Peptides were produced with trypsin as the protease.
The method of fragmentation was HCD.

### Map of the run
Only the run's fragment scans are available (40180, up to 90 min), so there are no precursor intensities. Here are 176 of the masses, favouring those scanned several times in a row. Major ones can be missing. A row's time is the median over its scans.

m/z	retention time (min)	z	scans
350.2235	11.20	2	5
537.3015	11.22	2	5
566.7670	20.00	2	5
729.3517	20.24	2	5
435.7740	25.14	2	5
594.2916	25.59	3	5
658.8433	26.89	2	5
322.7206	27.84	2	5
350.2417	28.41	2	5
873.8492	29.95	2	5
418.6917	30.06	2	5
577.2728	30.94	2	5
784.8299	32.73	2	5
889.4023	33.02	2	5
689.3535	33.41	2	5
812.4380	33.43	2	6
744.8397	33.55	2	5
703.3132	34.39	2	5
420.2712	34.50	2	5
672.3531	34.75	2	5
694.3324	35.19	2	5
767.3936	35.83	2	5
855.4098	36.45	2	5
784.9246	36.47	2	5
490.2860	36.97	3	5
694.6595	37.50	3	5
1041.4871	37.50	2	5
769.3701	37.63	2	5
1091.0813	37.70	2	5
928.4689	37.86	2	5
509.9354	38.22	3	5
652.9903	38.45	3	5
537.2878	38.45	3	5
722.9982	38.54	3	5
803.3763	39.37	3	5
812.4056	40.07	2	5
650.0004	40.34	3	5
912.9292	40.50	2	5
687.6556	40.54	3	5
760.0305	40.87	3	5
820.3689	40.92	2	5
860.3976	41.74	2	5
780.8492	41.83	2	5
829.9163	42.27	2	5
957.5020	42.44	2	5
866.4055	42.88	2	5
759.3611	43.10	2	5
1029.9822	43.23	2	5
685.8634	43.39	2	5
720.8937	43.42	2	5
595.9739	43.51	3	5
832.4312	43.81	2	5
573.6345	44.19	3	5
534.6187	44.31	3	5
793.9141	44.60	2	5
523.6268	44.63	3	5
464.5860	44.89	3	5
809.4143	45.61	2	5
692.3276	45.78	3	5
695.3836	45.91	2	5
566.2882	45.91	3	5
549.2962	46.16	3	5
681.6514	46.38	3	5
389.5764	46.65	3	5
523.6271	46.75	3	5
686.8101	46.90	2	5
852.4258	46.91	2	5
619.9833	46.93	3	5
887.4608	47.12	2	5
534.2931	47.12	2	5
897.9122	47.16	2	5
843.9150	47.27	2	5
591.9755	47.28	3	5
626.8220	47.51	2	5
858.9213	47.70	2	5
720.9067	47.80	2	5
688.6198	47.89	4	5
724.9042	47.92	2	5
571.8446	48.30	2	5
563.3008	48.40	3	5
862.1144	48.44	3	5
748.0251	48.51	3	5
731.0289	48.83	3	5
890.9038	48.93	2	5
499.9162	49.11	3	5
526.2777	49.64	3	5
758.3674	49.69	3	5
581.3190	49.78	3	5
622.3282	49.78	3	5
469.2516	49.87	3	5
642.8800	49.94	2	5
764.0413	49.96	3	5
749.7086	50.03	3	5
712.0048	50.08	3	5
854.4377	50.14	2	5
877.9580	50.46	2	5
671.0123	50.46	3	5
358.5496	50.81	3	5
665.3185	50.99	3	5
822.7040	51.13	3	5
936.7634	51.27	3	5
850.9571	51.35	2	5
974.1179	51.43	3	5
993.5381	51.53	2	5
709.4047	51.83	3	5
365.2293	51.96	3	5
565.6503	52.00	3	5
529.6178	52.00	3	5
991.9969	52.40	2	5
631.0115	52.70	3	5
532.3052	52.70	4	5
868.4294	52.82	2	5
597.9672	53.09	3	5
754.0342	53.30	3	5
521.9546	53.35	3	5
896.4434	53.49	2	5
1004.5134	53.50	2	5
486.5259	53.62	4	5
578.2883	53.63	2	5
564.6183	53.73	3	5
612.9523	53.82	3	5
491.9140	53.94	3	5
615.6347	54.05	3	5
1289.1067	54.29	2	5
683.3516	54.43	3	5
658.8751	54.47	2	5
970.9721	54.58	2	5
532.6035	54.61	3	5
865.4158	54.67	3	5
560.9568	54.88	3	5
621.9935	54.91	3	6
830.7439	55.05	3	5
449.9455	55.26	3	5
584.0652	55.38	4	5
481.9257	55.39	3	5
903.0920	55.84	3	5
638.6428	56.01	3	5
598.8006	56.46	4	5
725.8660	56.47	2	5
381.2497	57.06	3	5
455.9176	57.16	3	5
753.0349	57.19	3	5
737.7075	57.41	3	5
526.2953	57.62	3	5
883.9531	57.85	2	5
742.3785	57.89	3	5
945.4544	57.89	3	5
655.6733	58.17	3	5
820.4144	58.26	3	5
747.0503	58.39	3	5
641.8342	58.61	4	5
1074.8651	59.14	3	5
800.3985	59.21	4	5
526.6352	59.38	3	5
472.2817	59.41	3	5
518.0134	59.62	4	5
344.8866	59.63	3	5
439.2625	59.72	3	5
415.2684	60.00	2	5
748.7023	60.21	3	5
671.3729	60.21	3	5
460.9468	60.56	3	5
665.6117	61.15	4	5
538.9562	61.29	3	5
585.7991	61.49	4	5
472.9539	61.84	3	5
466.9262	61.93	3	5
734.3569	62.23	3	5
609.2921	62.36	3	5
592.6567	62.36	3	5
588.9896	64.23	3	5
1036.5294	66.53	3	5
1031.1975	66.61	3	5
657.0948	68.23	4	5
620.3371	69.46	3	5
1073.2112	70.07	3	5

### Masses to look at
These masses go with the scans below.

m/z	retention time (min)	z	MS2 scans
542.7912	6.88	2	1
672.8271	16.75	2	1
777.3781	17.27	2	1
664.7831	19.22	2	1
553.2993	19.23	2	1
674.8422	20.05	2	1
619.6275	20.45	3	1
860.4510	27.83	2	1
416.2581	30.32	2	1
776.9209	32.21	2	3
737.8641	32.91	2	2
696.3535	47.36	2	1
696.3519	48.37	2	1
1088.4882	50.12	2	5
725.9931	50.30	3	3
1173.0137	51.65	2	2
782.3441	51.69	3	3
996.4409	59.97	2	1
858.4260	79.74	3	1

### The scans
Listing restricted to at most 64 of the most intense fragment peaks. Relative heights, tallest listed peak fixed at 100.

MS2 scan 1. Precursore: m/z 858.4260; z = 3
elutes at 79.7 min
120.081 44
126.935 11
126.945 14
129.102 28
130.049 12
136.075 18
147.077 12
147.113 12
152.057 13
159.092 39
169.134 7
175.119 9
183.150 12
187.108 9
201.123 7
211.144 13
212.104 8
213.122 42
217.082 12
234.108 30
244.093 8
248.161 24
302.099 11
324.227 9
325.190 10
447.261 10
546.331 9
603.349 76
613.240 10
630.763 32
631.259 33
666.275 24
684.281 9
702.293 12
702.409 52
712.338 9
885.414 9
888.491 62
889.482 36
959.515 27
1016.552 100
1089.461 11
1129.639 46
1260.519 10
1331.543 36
Top hit: DGESELAC[Carbamidomethyl]QVNGAILGAWVGNLATK [very high]
What each peak is:
129.102: y_1-H2O
147.113: y_1
159.092: immonium W
217.082: internal ES
248.161: y_2
302.099: b_3
546.331: y_5
603.349: y_6
613.240: b_6-H2O
631.259: b_6
684.281: b_7-H2O
702.293: b_7
702.409: y_7
888.491: y_8
959.515: y_9
1016.552: y_10
1089.461: b_10
1129.639: y_11
1260.519: b_12
1331.543: b_13

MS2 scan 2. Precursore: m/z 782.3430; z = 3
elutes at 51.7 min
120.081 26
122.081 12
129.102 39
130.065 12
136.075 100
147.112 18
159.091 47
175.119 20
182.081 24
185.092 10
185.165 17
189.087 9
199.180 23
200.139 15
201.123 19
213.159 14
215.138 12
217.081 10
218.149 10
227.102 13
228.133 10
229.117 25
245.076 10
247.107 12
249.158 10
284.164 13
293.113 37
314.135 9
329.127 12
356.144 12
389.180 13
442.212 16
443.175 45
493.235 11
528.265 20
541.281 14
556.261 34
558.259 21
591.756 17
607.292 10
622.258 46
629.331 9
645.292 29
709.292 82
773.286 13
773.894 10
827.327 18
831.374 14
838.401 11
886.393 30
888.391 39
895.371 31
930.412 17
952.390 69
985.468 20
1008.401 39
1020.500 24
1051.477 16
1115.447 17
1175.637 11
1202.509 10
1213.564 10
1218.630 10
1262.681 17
Top hit: LDESPC[Carbamidomethyl]ALVASSYGWSGNM[Oxidation]ER [very high]
What each peak is:
136.075: immonium Y
159.091: immonium W
175.119: y_1
201.123: a_2
229.117: b_2
314.135: internal ESP
329.127: internal PC[Carbamidomethyl]A
442.212: internal PC[Carbamidomethyl]AL
541.281: internal PC[Carbamidomethyl]ALV
558.259: y_5-CH4SO
622.258: y_5
645.292: y_6-CH4SO
709.292: y_6
831.374: y_7-CH4SO
886.393: b_8
888.391: y_8-CH4SO
895.371: y_7
952.390: y_8
985.468: b_9
1115.447: y_9

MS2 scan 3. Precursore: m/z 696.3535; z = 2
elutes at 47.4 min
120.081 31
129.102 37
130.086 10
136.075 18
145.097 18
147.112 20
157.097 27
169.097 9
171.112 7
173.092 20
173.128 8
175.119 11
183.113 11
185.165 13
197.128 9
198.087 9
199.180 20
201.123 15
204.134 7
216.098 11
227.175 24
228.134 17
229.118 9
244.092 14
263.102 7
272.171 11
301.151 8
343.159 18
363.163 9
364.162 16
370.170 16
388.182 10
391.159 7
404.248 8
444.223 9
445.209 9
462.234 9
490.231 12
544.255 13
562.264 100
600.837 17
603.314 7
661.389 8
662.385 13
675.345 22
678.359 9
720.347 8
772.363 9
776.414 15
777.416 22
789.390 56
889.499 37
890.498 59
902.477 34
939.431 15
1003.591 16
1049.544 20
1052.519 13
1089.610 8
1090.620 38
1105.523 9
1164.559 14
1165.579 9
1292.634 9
Top hit: VGADFINLPTC[Carbamidomethyl]GK [moderate]
What each peak is:
120.081: immonium F
129.102: a_2
130.086: y_1-NH3
147.112: y_1
157.097: b_2
204.134: y_2
228.134: b_3
244.092: internal GAD
263.102: internal DF
343.159: b_4
364.162: y_3
391.159: internal GADF
462.234: a_5
490.231: b_5
544.255: y_5-H2O
562.264: y_5
603.314: b_6
675.345: y_6
772.363: y_7-NH3
789.390: y_7
902.477: y_8
1049.544: y_9
1164.559: y_10
1292.634: y_12

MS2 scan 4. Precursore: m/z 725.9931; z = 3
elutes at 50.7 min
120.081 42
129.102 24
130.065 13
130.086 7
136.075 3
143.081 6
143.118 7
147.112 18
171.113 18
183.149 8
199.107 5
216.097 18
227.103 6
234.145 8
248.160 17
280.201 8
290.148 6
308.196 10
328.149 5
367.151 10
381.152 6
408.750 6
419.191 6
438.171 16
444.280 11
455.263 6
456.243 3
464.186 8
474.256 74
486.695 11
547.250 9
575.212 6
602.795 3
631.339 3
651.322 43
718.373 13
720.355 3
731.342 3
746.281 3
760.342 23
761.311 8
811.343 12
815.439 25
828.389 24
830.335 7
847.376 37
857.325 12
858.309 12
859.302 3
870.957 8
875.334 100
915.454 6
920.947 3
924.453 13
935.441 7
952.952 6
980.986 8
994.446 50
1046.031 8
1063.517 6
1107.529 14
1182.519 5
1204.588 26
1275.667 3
Top hit: TPGDM[Oxidation]GWNPPIFSGNDPETK [very high]
What each peak is:
120.081: immonium F
129.102: y_1-H2O
130.086: y_1-NH3
147.112: y_1
171.113: a_2
199.107: b_2
227.103: internal PE
248.160: y_2
308.196: internal PPI
328.149: internal PET
455.263: internal PPIF
456.243: y_4-H2O
474.256: y_4
575.212: b_6
602.795: y_11 2+
651.322: y_12 2+
760.342: y_7
847.376: y_8
857.325: b_8-H2O
858.309: b_8-NH3
875.334: b_8
994.446: y_9
1107.529: y_10
1182.519: b_11
1204.588: y_11

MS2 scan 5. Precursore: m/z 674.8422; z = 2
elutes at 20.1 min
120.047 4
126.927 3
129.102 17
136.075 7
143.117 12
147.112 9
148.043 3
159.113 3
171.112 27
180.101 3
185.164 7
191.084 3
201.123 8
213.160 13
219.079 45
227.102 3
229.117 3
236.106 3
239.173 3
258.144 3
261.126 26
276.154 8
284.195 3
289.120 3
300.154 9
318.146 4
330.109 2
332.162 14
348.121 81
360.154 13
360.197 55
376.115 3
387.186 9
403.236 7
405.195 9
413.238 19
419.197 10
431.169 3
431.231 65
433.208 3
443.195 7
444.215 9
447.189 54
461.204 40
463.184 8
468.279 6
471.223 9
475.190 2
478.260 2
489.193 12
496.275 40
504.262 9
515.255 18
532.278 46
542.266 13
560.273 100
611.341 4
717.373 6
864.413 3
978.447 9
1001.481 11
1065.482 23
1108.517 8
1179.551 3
Top hit: VALSNM[Oxidation]NVVEEK [high]
What each peak is:
129.102: y_1-H2O
143.117: a_2
147.112: y_1
171.112: b_2
258.144: y_2-H2O
276.154: y_2
284.195: b_3
387.186: y_3-H2O
405.195: y_3
504.262: y_4
717.373: y_6
864.413: y_7
978.447: y_8
1001.481: y_9-CH4SO
1065.482: y_9

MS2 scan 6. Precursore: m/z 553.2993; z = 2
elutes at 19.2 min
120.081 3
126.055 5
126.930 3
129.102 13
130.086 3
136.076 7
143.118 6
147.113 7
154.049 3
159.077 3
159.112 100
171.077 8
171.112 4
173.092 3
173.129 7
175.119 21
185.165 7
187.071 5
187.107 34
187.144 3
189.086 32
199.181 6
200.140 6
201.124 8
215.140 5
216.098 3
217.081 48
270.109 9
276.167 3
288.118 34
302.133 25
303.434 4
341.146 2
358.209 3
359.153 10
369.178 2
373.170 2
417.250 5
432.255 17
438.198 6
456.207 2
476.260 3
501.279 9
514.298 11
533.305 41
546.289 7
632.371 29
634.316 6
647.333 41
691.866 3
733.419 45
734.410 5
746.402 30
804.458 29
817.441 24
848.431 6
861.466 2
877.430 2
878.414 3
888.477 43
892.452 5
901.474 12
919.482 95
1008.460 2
Top hit: SVDATVTGVTR [high]
What each peak is:
159.077: internal TG
159.112: a_2
173.092: internal AT
173.129: internal TV-CO
175.119: y_1
187.071: internal DA
187.107: b_2
201.124: internal TV
276.167: y_2
302.133: b_3
358.209: y_3-NH3
373.170: b_4
432.255: y_4
456.207: b_5-H2O
533.305: y_5
632.371: y_6
733.419: y_7
804.458: y_8
901.474: y_9-H2O
919.482: y_9
Likely co-fragmented peptide: SEAAVTELER (2+), giving b_2 217.081, b_3 288.118, b_4 359.153, y_4 546.289, y_5 647.333, y_6 746.402, y_7 817.441, y_8 888.477

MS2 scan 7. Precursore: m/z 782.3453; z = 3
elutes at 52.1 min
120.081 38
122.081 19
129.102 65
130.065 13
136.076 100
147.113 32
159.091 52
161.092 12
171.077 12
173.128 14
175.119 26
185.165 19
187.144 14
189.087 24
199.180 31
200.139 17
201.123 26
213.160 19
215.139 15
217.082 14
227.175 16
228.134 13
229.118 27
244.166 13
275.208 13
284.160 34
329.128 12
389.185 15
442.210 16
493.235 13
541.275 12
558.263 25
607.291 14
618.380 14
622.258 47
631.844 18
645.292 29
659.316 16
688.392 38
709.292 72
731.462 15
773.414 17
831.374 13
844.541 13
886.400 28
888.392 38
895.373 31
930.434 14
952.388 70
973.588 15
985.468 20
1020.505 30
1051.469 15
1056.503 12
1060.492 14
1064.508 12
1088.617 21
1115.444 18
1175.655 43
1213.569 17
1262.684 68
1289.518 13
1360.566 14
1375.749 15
The same precursor as scan 2 and at about the same time. The peaks in common include that scan's b_8, b_9, y_1, y_5, y_6, y_7, y_8 and y_9.
Top hit: LDESPC[Carbamidomethyl]ALVASSYGWSGNM[Oxidation]ER [very high]
What each peak is:
136.076: immonium Y
159.091: immonium W
175.119: y_1
201.123: a_2
229.118: b_2
329.128: internal PC[Carbamidomethyl]A
442.210: internal PC[Carbamidomethyl]AL
558.263: y_5-CH4SO
622.258: y_5
645.292: y_6-CH4SO
709.292: y_6
831.374: y_7-CH4SO
886.400: b_8
888.392: y_8-CH4SO
895.373: y_7
952.388: y_8
985.468: b_9
1056.503: b_10
1115.444: y_9
1289.518: y_11
1360.566: y_12

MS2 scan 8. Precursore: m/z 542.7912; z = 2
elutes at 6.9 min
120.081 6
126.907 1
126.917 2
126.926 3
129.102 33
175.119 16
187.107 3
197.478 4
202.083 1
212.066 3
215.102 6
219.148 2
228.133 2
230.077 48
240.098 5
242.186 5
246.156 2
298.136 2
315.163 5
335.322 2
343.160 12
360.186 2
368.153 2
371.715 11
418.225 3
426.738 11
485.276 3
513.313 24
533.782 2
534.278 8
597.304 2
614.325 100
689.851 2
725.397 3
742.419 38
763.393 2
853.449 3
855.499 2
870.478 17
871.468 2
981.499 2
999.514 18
Top hit: DNIKPQVDR [very high]
What each peak is:
175.119: y_1
187.107: internal VD-CO
202.083: a_2
212.066: b_2-H2O
215.102: internal VD
228.133: internal NI
230.077: b_2
242.186: internal IK
315.163: a_3
343.160: b_3
371.715: y_6 2+
485.276: y_8 2+
533.782: precursor-H2O 2+
534.278: precursor-NH3 2+
614.325: y_5
725.397: y_6-NH3
742.419: y_6
855.499: y_7

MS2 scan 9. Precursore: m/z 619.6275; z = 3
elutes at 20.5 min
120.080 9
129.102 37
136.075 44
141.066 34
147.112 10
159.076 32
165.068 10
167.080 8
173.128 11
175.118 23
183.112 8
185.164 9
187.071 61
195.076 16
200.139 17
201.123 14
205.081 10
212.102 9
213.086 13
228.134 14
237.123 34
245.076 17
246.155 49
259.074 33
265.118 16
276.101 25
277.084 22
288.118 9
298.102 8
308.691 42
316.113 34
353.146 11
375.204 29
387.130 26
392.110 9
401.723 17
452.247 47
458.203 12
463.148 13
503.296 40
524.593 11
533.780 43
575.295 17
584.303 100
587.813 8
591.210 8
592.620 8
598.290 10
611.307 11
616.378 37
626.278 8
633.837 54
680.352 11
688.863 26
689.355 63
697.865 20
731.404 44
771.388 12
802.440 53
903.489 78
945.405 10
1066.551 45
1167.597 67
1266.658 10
Top hit: ADEM[Oxidation]QVTYTADIKEAR [very high]
What each peak is:
136.075: immonium Y
159.076: a_2
173.128: internal VT-CO
175.118: y_1
183.112: internal VT-H2O
187.071: b_2
200.139: internal QV-CO
201.123: internal VT
228.134: internal QV
237.123: internal TY-CO
245.076: internal DE
246.155: y_2
259.074: internal EM[Oxidation]-H2O
265.118: internal TY
276.101: internal M[Oxidation]Q
277.084: internal EM[Oxidation]
288.118: a_3
298.102: b_3-H2O
308.691: y_5 2+
316.113: b_3
392.110: internal DEM[Oxidation]
401.723: y_7 2+
452.247: y_8 2+
463.148: b_4
503.296: y_4
533.780: y_9 2+
575.295: y_10-H2O 2+
584.303: y_10 2+
591.210: b_5
598.290: precursor-CH4SO 3+
616.378: y_5
626.278: b_6-CH4SO
633.837: y_11 2+
688.863: y_12-H2O 2+
689.355: y_12-NH3 2+
697.865: y_12 2+
731.404: y_6
771.388: y_13 2+
802.440: y_7
903.489: y_8
1066.551: y_9
1167.597: y_10
1266.658: y_11

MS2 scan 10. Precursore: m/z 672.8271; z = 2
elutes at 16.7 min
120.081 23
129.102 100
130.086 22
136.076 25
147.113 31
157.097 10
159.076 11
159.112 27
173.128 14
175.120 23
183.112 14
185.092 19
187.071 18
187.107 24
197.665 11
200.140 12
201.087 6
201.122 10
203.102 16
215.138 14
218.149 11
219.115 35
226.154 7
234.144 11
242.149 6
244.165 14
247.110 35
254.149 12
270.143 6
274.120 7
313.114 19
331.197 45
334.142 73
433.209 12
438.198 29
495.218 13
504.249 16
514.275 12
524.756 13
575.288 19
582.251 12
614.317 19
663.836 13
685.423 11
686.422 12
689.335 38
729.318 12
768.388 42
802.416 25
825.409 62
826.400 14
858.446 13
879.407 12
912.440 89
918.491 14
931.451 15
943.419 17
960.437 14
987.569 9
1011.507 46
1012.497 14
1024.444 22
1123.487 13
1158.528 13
Top hit: SVM[Oxidation]VSGPGPADPSK [very high]
What each peak is:
129.102: y_1-H2O
130.086: y_1-NH3
147.113: y_1
159.112: a_2
187.107: b_2
234.144: y_2
270.143: b_3-CH4SO
331.197: y_3
334.142: b_3
433.209: b_4
438.198: internal PGPAD
614.317: y_6
768.388: y_8
825.409: y_9
912.440: y_10
1011.507: y_11

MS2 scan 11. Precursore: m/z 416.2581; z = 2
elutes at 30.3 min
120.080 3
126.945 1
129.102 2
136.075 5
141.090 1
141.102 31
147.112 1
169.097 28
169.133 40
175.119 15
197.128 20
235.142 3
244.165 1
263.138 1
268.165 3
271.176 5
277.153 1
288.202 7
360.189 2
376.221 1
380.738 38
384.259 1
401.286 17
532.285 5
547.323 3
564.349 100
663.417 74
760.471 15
Top hit: APVYLLR [very high]
What each peak is:
136.075: immonium Y
141.102: a_2
169.097: b_2
169.133: internal PV-CO
175.119: y_1
197.128: internal PV
235.142: internal VY-CO
263.138: internal VY
268.165: b_3
271.176: y_2-NH3
277.153: internal YL
288.202: y_2
360.189: internal PVY
376.221: internal VYL
380.738: y_6 2+
384.259: y_3-NH3
401.286: y_3
547.323: y_4-NH3
564.349: y_4
663.417: y_5
760.471: y_6

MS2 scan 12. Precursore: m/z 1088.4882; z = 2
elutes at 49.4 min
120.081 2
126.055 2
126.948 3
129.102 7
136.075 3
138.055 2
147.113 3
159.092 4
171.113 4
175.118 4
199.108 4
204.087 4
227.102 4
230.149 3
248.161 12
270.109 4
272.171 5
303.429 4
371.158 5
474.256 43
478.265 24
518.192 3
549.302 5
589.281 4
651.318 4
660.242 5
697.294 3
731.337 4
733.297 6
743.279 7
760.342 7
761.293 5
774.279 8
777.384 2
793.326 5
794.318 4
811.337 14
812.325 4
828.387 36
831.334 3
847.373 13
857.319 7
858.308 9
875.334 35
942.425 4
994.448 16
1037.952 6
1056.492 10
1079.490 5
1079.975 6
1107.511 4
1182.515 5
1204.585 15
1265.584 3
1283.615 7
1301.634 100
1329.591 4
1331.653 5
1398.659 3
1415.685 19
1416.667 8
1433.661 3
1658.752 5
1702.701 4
The same neutral mass as scan 4, in a different charge state. Recurring here: that scan's y_2, y_4, y_7, y_8, y_9, y_10, y_11 and y_12 2+.
Top hit: TPGDM[Oxidation]GWNPPIFSGNDPETK [very high]
What each peak is:
120.081: immonium F
129.102: y_1-H2O
147.113: y_1
159.092: immonium W
171.113: a_2
199.108: b_2
227.102: internal PE
230.149: y_2-H2O
248.161: y_2
270.109: internal PGD
371.158: b_4
474.256: y_4
518.192: b_5
589.281: y_5
651.318: y_12 2+
660.242: internal PGDM[Oxidation]GW
697.294: b_7-CH4SO
733.297: a_7
743.279: b_7-H2O
760.342: y_7
761.293: b_7
811.337: b_8-CH4SO
847.373: y_8
857.319: b_8-H2O
858.308: b_8-NH3
875.334: b_8
994.448: y_9
1037.952: y_19 2+
1056.492: precursor-CH4SO 2+
1079.490: precursor-H2O 2+
1079.975: precursor-NH3 2+
1107.511: y_10
1182.515: b_11
1204.585: y_11
1283.615: y_12-H2O
1301.634: y_12
1329.591: b_12
1398.659: y_13-NH3
1415.685: y_13
1658.752: y_15
1702.701: b_16

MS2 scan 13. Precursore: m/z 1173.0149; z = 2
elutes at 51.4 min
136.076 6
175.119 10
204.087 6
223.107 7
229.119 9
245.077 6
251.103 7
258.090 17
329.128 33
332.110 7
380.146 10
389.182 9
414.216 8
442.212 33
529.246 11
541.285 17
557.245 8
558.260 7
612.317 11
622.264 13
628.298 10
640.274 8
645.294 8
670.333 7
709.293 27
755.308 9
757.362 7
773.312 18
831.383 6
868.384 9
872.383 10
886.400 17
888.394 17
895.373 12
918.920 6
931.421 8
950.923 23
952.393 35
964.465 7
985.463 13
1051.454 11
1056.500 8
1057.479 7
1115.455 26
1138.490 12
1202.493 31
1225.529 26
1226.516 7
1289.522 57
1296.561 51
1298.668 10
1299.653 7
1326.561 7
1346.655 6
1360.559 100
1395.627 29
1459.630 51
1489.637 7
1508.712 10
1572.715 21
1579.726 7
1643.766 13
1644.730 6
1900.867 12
The same neutral mass as scan 7, at another charge. The peaks in common include scan 7's y_1, y_5, y_6, y_7, y_8, y_9, y_11 and y_12.
Top hit: LDESPC[Carbamidomethyl]ALVASSYGWSGNM[Oxidation]ER [very high]
What each peak is:
136.076: immonium Y
175.119: y_1
223.107: internal SY-CO
229.119: b_2
245.077: internal DE
251.103: internal SY
258.090: internal PC[Carbamidomethyl]
329.128: internal PC[Carbamidomethyl]A
332.110: internal DES
442.212: internal PC[Carbamidomethyl]AL
558.260: y_5-CH4SO
612.317: internal PC[Carbamidomethyl]ALVA
622.264: y_5
645.294: y_6-CH4SO
709.293: y_6
755.308: b_7-H2O
773.312: b_7
868.384: b_8-H2O
886.400: b_8
888.394: y_8-CH4SO
895.373: y_7
918.920: y_17-CH4SO 2+
950.923: y_17 2+
952.393: y_8
985.463: b_9
1051.454: y_9-CH4SO
1056.500: b_10
1115.455: y_9
1138.490: y_10-CH4SO
1202.493: y_10
1225.529: y_11-CH4SO
1289.522: y_11
1296.561: y_12-CH4SO
1360.559: y_12
1395.627: y_13-CH4SO
1459.630: y_13
1508.712: y_14-CH4SO
1572.715: y_14
1643.766: y_15

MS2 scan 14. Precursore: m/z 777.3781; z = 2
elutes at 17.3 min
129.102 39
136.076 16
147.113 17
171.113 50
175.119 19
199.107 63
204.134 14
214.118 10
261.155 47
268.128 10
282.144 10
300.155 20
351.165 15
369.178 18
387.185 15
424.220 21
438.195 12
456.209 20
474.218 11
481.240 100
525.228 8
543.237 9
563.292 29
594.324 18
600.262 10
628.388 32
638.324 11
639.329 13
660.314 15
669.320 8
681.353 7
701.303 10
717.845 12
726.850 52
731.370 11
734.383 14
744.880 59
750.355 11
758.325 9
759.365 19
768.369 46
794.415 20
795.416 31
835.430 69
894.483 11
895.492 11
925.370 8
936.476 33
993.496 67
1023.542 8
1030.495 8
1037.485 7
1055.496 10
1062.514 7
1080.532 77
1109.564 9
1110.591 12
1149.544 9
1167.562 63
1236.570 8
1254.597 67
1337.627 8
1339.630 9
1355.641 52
Top hit: not identified

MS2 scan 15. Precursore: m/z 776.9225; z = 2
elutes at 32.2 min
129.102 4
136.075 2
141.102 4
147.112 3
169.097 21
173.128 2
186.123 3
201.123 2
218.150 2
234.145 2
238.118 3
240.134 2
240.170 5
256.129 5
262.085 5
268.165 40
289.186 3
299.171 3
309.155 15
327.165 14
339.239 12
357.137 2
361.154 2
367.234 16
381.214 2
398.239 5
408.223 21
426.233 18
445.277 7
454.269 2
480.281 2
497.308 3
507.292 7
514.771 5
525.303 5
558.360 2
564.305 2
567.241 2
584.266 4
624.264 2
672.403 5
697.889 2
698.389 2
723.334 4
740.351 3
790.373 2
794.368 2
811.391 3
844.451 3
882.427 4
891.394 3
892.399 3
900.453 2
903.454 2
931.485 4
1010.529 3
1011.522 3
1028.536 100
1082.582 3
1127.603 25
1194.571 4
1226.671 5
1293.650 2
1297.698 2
Top hit: SAPAVVPSGDNIGVAAK [very high]
What each peak is:
129.102: y_1-H2O
141.102: internal AP-CO
147.112: y_1
169.097: internal AP
201.123: y_2-NH3
218.150: y_2
238.118: b_3-H2O
240.134: internal APA
256.129: b_3
268.165: internal PAV
289.186: y_3
299.171: a_4
309.155: b_4-H2O
327.165: b_4
357.137: internal PSGD
367.234: internal PAVV
398.239: a_5
408.223: b_5-H2O
426.233: b_5
445.277: y_5
497.308: a_6
507.292: b_6-H2O
514.771: y_11 2+
525.303: b_6
558.360: y_6
564.305: y_12 2+
584.266: internal PSGDNI
672.403: y_7
697.889: y_15 2+
698.389: y_15 2+ isotope
844.451: y_9
931.485: y_10
1010.529: y_11-H2O
1028.536: y_11
1127.603: y_12
1226.671: y_13
1297.698: y_14

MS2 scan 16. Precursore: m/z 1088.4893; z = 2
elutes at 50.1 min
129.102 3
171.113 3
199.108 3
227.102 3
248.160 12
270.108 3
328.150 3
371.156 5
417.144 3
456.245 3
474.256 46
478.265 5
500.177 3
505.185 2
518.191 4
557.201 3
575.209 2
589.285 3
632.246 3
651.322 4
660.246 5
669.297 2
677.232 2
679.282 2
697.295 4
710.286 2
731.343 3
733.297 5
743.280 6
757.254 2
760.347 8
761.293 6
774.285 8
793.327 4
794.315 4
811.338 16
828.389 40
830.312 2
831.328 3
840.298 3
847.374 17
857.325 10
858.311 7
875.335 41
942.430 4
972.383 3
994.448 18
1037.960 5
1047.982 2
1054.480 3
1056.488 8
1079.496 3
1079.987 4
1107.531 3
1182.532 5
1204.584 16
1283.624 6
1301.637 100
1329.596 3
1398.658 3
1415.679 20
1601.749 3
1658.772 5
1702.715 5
Same precursor as scan 12. The peaks in common include that scan's y_9, y_10, y_11, y_12, y_12 2+, y_13, y_15 and y_19 2+.
Top hit: TPGDM[Oxidation]GWNPPIFSGNDPETK [very high]
What each peak is:
129.102: y_1-H2O
171.113: a_2
199.108: b_2
227.102: internal PE
248.160: y_2
270.108: internal PGD
328.150: internal PET
371.156: b_4
417.144: internal PGDM[Oxidation]
456.245: y_4-H2O
474.256: y_4
500.177: b_5-H2O
505.185: internal M[Oxidation]GWN
518.191: b_5
557.201: b_6-H2O
575.209: b_6
589.285: y_5
651.322: y_12 2+
660.246: internal PGDM[Oxidation]GW
697.295: b_7-CH4SO
733.297: a_7
743.280: b_7-H2O
760.347: y_7
761.293: b_7
811.338: b_8-CH4SO
847.374: y_8
857.325: b_8-H2O
858.311: b_8-NH3
875.335: b_8
972.383: b_9
994.448: y_9
1037.960: y_19 2+
1056.488: precursor-CH4SO 2+
1107.531: y_10
1182.532: b_11
1204.584: y_11
1283.624: y_12-H2O
1301.637: y_12
1329.596: b_12
1398.658: y_13-NH3
1415.679: y_13
1601.749: y_14
1658.772: y_15
1702.715: b_16

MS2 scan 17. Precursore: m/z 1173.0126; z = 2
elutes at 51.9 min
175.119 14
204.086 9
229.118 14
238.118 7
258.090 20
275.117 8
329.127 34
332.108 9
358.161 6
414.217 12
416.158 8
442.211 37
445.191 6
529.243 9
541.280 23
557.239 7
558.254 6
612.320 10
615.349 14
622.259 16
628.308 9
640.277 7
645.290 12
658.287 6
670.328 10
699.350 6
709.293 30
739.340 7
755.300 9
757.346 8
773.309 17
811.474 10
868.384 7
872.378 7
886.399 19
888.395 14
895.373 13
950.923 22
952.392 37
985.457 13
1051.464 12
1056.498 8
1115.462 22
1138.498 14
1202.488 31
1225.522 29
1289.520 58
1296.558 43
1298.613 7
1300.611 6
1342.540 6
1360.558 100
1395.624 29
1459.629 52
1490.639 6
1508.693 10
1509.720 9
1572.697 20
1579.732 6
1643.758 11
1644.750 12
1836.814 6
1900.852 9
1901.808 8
Same neutral mass as scan 7, in a different charge state and at about the same time. Recurring here: that scan's y_1, y_5, y_6, y_7, y_8, y_9, y_11 and y_12.
Top hit: LDESPC[Carbamidomethyl]ALVASSYGWSGNM[Oxidation]ER [very high]
What each peak is:
175.119: y_1
229.118: b_2
258.090: internal PC[Carbamidomethyl]
329.127: internal PC[Carbamidomethyl]A
332.108: internal DES
358.161: b_3
416.158: internal SPC[Carbamidomethyl]A
442.211: internal PC[Carbamidomethyl]AL
445.191: b_4
541.280: internal PC[Carbamidomethyl]ALV
612.320: internal PC[Carbamidomethyl]ALVA
622.259: y_5
645.290: y_6-CH4SO
709.293: y_6
755.300: b_7-H2O
773.309: b_7
868.384: b_8-H2O
886.399: b_8
888.395: y_8-CH4SO
895.373: y_7
950.923: y_17 2+
952.392: y_8
985.457: b_9
1051.464: y_9-CH4SO
1056.498: b_10
1115.462: y_9
1138.498: y_10-CH4SO
1202.488: y_10
1225.522: y_11-CH4SO
1289.520: y_11
1296.558: y_12-CH4SO
1342.540: y_12-H2O
1360.558: y_12
1395.624: y_13-CH4SO
1459.629: y_13
1572.697: y_14
1643.758: y_15
1644.750: y_15 isotope
1900.852: y_17

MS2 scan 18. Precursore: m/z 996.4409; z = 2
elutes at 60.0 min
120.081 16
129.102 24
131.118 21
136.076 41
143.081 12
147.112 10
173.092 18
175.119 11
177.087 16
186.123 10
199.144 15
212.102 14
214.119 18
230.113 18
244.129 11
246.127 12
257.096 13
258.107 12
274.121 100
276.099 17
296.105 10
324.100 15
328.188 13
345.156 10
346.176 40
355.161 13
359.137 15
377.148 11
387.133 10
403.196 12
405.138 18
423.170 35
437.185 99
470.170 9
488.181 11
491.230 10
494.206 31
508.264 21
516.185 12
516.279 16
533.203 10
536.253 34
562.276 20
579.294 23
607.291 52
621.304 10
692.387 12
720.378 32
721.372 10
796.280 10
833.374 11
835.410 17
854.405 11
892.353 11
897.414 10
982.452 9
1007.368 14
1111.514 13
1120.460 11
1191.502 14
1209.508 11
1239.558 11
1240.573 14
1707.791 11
Top hit: LC[Carbamidomethyl]YVALDFEQEM[Oxidation]QTAAS [very high]
What each peak is:
120.081: immonium F
136.076: immonium Y
177.087: y_2
230.113: y_3-H2O
244.129: internal TAA
246.127: a_2
274.121: b_2
359.137: internal M[Oxidation]QT-H2O
377.148: internal M[Oxidation]QT
423.170: internal C[Carbamidomethyl]YV
437.185: b_3
494.206: internal C[Carbamidomethyl]YVA
533.203: internal QEM[Oxidation]Q
536.253: b_4
579.294: a_5
607.291: b_5
720.378: b_6
835.410: b_7
1111.514: b_9
1239.558: b_10

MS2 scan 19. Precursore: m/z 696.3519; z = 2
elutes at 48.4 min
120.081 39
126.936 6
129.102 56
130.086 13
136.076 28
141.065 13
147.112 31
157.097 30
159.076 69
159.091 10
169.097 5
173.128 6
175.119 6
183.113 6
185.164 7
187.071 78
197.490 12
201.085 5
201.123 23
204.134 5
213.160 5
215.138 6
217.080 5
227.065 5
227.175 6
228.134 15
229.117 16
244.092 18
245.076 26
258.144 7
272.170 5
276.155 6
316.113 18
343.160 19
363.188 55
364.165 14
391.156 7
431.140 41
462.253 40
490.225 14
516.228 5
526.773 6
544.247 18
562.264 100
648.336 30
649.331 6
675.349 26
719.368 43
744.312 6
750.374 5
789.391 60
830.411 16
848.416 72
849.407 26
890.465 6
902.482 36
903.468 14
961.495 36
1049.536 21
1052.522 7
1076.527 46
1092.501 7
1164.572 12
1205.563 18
Top hit: VGADFINLPTC[Carbamidomethyl]GK [moderate]
What each peak is:
120.081: immonium F
129.102: a_2
130.086: y_1-NH3
147.112: y_1
157.097: b_2
204.134: y_2
228.134: b_3
244.092: internal GAD
343.160: b_4
364.165: y_3
490.225: b_5
562.264: y_5
675.349: y_6
789.391: y_7
902.482: y_8
1049.536: y_9
1164.572: y_10

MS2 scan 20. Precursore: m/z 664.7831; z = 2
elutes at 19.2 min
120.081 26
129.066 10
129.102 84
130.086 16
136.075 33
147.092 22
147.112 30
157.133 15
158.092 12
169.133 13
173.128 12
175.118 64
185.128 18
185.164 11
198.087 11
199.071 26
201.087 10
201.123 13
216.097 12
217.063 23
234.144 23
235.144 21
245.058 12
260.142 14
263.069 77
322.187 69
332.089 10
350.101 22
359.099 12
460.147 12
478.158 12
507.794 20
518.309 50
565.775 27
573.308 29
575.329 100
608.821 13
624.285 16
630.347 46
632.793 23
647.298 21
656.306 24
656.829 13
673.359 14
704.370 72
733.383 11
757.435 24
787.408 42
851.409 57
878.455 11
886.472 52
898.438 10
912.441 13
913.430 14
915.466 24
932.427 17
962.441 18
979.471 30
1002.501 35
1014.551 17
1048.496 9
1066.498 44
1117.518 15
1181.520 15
Top hit: M[Oxidation]DSQM[Oxidation]EGPVFR [very high]
What each peak is:
120.081: immonium F
158.092: y_1-NH3
175.118: y_1
198.087: internal SQ-H2O
199.071: b_2-CH4SO
216.097: internal SQ
245.058: b_2-H2O
263.069: b_2
322.187: y_2
332.089: b_3-H2O
350.101: b_3
460.147: b_4-H2O
478.158: b_4
518.309: y_4
575.329: y_5
704.370: y_6
787.408: y_7-CH4SO
851.409: y_7
915.466: y_8-CH4SO
962.441: y_8-NH3
979.471: y_8
1002.501: y_9-CH4SO
1048.496: y_9-H2O
1066.498: y_9
1117.518: y_10-CH4SO
1181.520: y_10

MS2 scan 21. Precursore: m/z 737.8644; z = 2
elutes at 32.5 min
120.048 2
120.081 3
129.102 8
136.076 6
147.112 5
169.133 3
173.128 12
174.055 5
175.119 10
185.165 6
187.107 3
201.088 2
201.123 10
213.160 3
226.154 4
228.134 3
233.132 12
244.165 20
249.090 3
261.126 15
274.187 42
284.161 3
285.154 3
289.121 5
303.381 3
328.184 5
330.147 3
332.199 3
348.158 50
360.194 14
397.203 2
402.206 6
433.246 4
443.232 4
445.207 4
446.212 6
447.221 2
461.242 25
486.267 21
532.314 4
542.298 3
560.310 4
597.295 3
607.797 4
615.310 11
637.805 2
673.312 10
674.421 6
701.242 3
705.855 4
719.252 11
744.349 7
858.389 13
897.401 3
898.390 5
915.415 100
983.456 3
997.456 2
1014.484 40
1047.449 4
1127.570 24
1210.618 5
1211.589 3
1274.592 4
Top hit: SIM[Oxidation]LVGNEEPDVR [very high]
What each peak is:
173.128: a_2
175.119: y_1
185.165: internal LV-CO
201.123: b_2
213.160: internal LV
233.132: internal IM[Oxidation]-CO
261.126: internal IM[Oxidation]
274.187: y_2
284.161: b_3-CH4SO
330.147: b_3-H2O
348.158: b_3
360.194: internal M[Oxidation]LV
433.246: a_4
443.232: b_4-H2O
461.242: b_4
486.267: y_4
532.314: a_5
542.298: b_5-H2O
560.310: b_5
597.295: y_5-H2O
615.310: y_5
637.805: y_11 2+
744.349: y_6
858.389: y_7
897.401: y_8-H2O
898.390: y_8-NH3
915.415: y_8
997.456: y_9-NH3
1014.484: y_9
1127.570: y_10
1274.592: y_11

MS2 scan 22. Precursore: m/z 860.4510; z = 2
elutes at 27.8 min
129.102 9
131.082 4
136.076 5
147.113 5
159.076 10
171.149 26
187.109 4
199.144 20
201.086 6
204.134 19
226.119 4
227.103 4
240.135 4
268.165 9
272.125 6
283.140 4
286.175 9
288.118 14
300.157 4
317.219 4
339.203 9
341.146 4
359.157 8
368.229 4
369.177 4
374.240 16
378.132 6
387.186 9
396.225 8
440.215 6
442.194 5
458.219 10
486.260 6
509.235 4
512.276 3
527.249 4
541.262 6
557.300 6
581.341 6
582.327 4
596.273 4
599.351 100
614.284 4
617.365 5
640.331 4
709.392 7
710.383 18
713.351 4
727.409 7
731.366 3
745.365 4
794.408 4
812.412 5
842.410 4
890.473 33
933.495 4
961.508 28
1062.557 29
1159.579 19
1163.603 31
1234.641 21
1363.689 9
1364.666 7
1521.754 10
Top hit: VVSAEATTAYQPQGLGK [very high]
What each peak is:
129.102: y_1-H2O
131.082: internal SA-CO
136.076: immonium Y
147.113: y_1
159.076: internal SA
171.149: a_2
187.109: y_2-NH3
199.144: b_2
201.086: internal AE
204.134: y_2
226.119: internal QP
268.165: b_3-H2O
272.125: internal AEA
283.140: internal PQG
286.175: b_3
288.118: internal SAE
317.219: y_3
339.203: b_4-H2O
359.157: internal SAEA
374.240: y_4
387.186: internal VSAE
396.225: internal PQGL
486.260: b_5
582.327: y_6-NH3
599.351: y_6
640.331: b_7-H2O
710.383: y_7-NH3
727.409: y_7
812.412: b_9-H2O
890.473: y_8
961.508: y_9
1062.557: y_10
1163.603: y_11
1234.641: y_12
1363.689: y_13
1521.754: y_15

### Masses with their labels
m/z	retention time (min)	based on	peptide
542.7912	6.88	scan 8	DNIKPQVDR
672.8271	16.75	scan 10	SVM[Oxidation]VSGPGPADPSK
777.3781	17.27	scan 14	unknown
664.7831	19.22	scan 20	M[Oxidation]DSQM[Oxidation]EGPVFR
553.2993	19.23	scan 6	SVDATVTGVTR
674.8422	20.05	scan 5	VALSNM[Oxidation]NVVEEK
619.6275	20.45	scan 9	ADEM[Oxidation]QVTYTADIKEAR
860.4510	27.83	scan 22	VVSAEATTAYQPQGLGK
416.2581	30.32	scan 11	APVYLLR
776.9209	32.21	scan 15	SAPAVVPSGDNIGVAAK
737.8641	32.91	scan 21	SIM[Oxidation]LVGNEEPDVR
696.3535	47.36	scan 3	VGADFINLPTC[Carbamidomethyl]GK (uncertain)
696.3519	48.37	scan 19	VGADFINLPTC[Carbamidomethyl]GK (uncertain)
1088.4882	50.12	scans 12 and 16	TPGDM[Oxidation]GWNPPIFSGNDPETK
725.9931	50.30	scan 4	TPGDM[Oxidation]GWNPPIFSGNDPETK
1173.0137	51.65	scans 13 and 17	LDESPC[Carbamidomethyl]ALVASSYGWSGNM[Oxidation]ER
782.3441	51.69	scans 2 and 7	LDESPC[Carbamidomethyl]ALVASSYGWSGNM[Oxidation]ER
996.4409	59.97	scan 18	LC[Carbamidomethyl]YVALDFEQEM[Oxidation]QTAAS
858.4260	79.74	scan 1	DGESELAC[Carbamidomethyl]QVNGAILGAWVGNLATK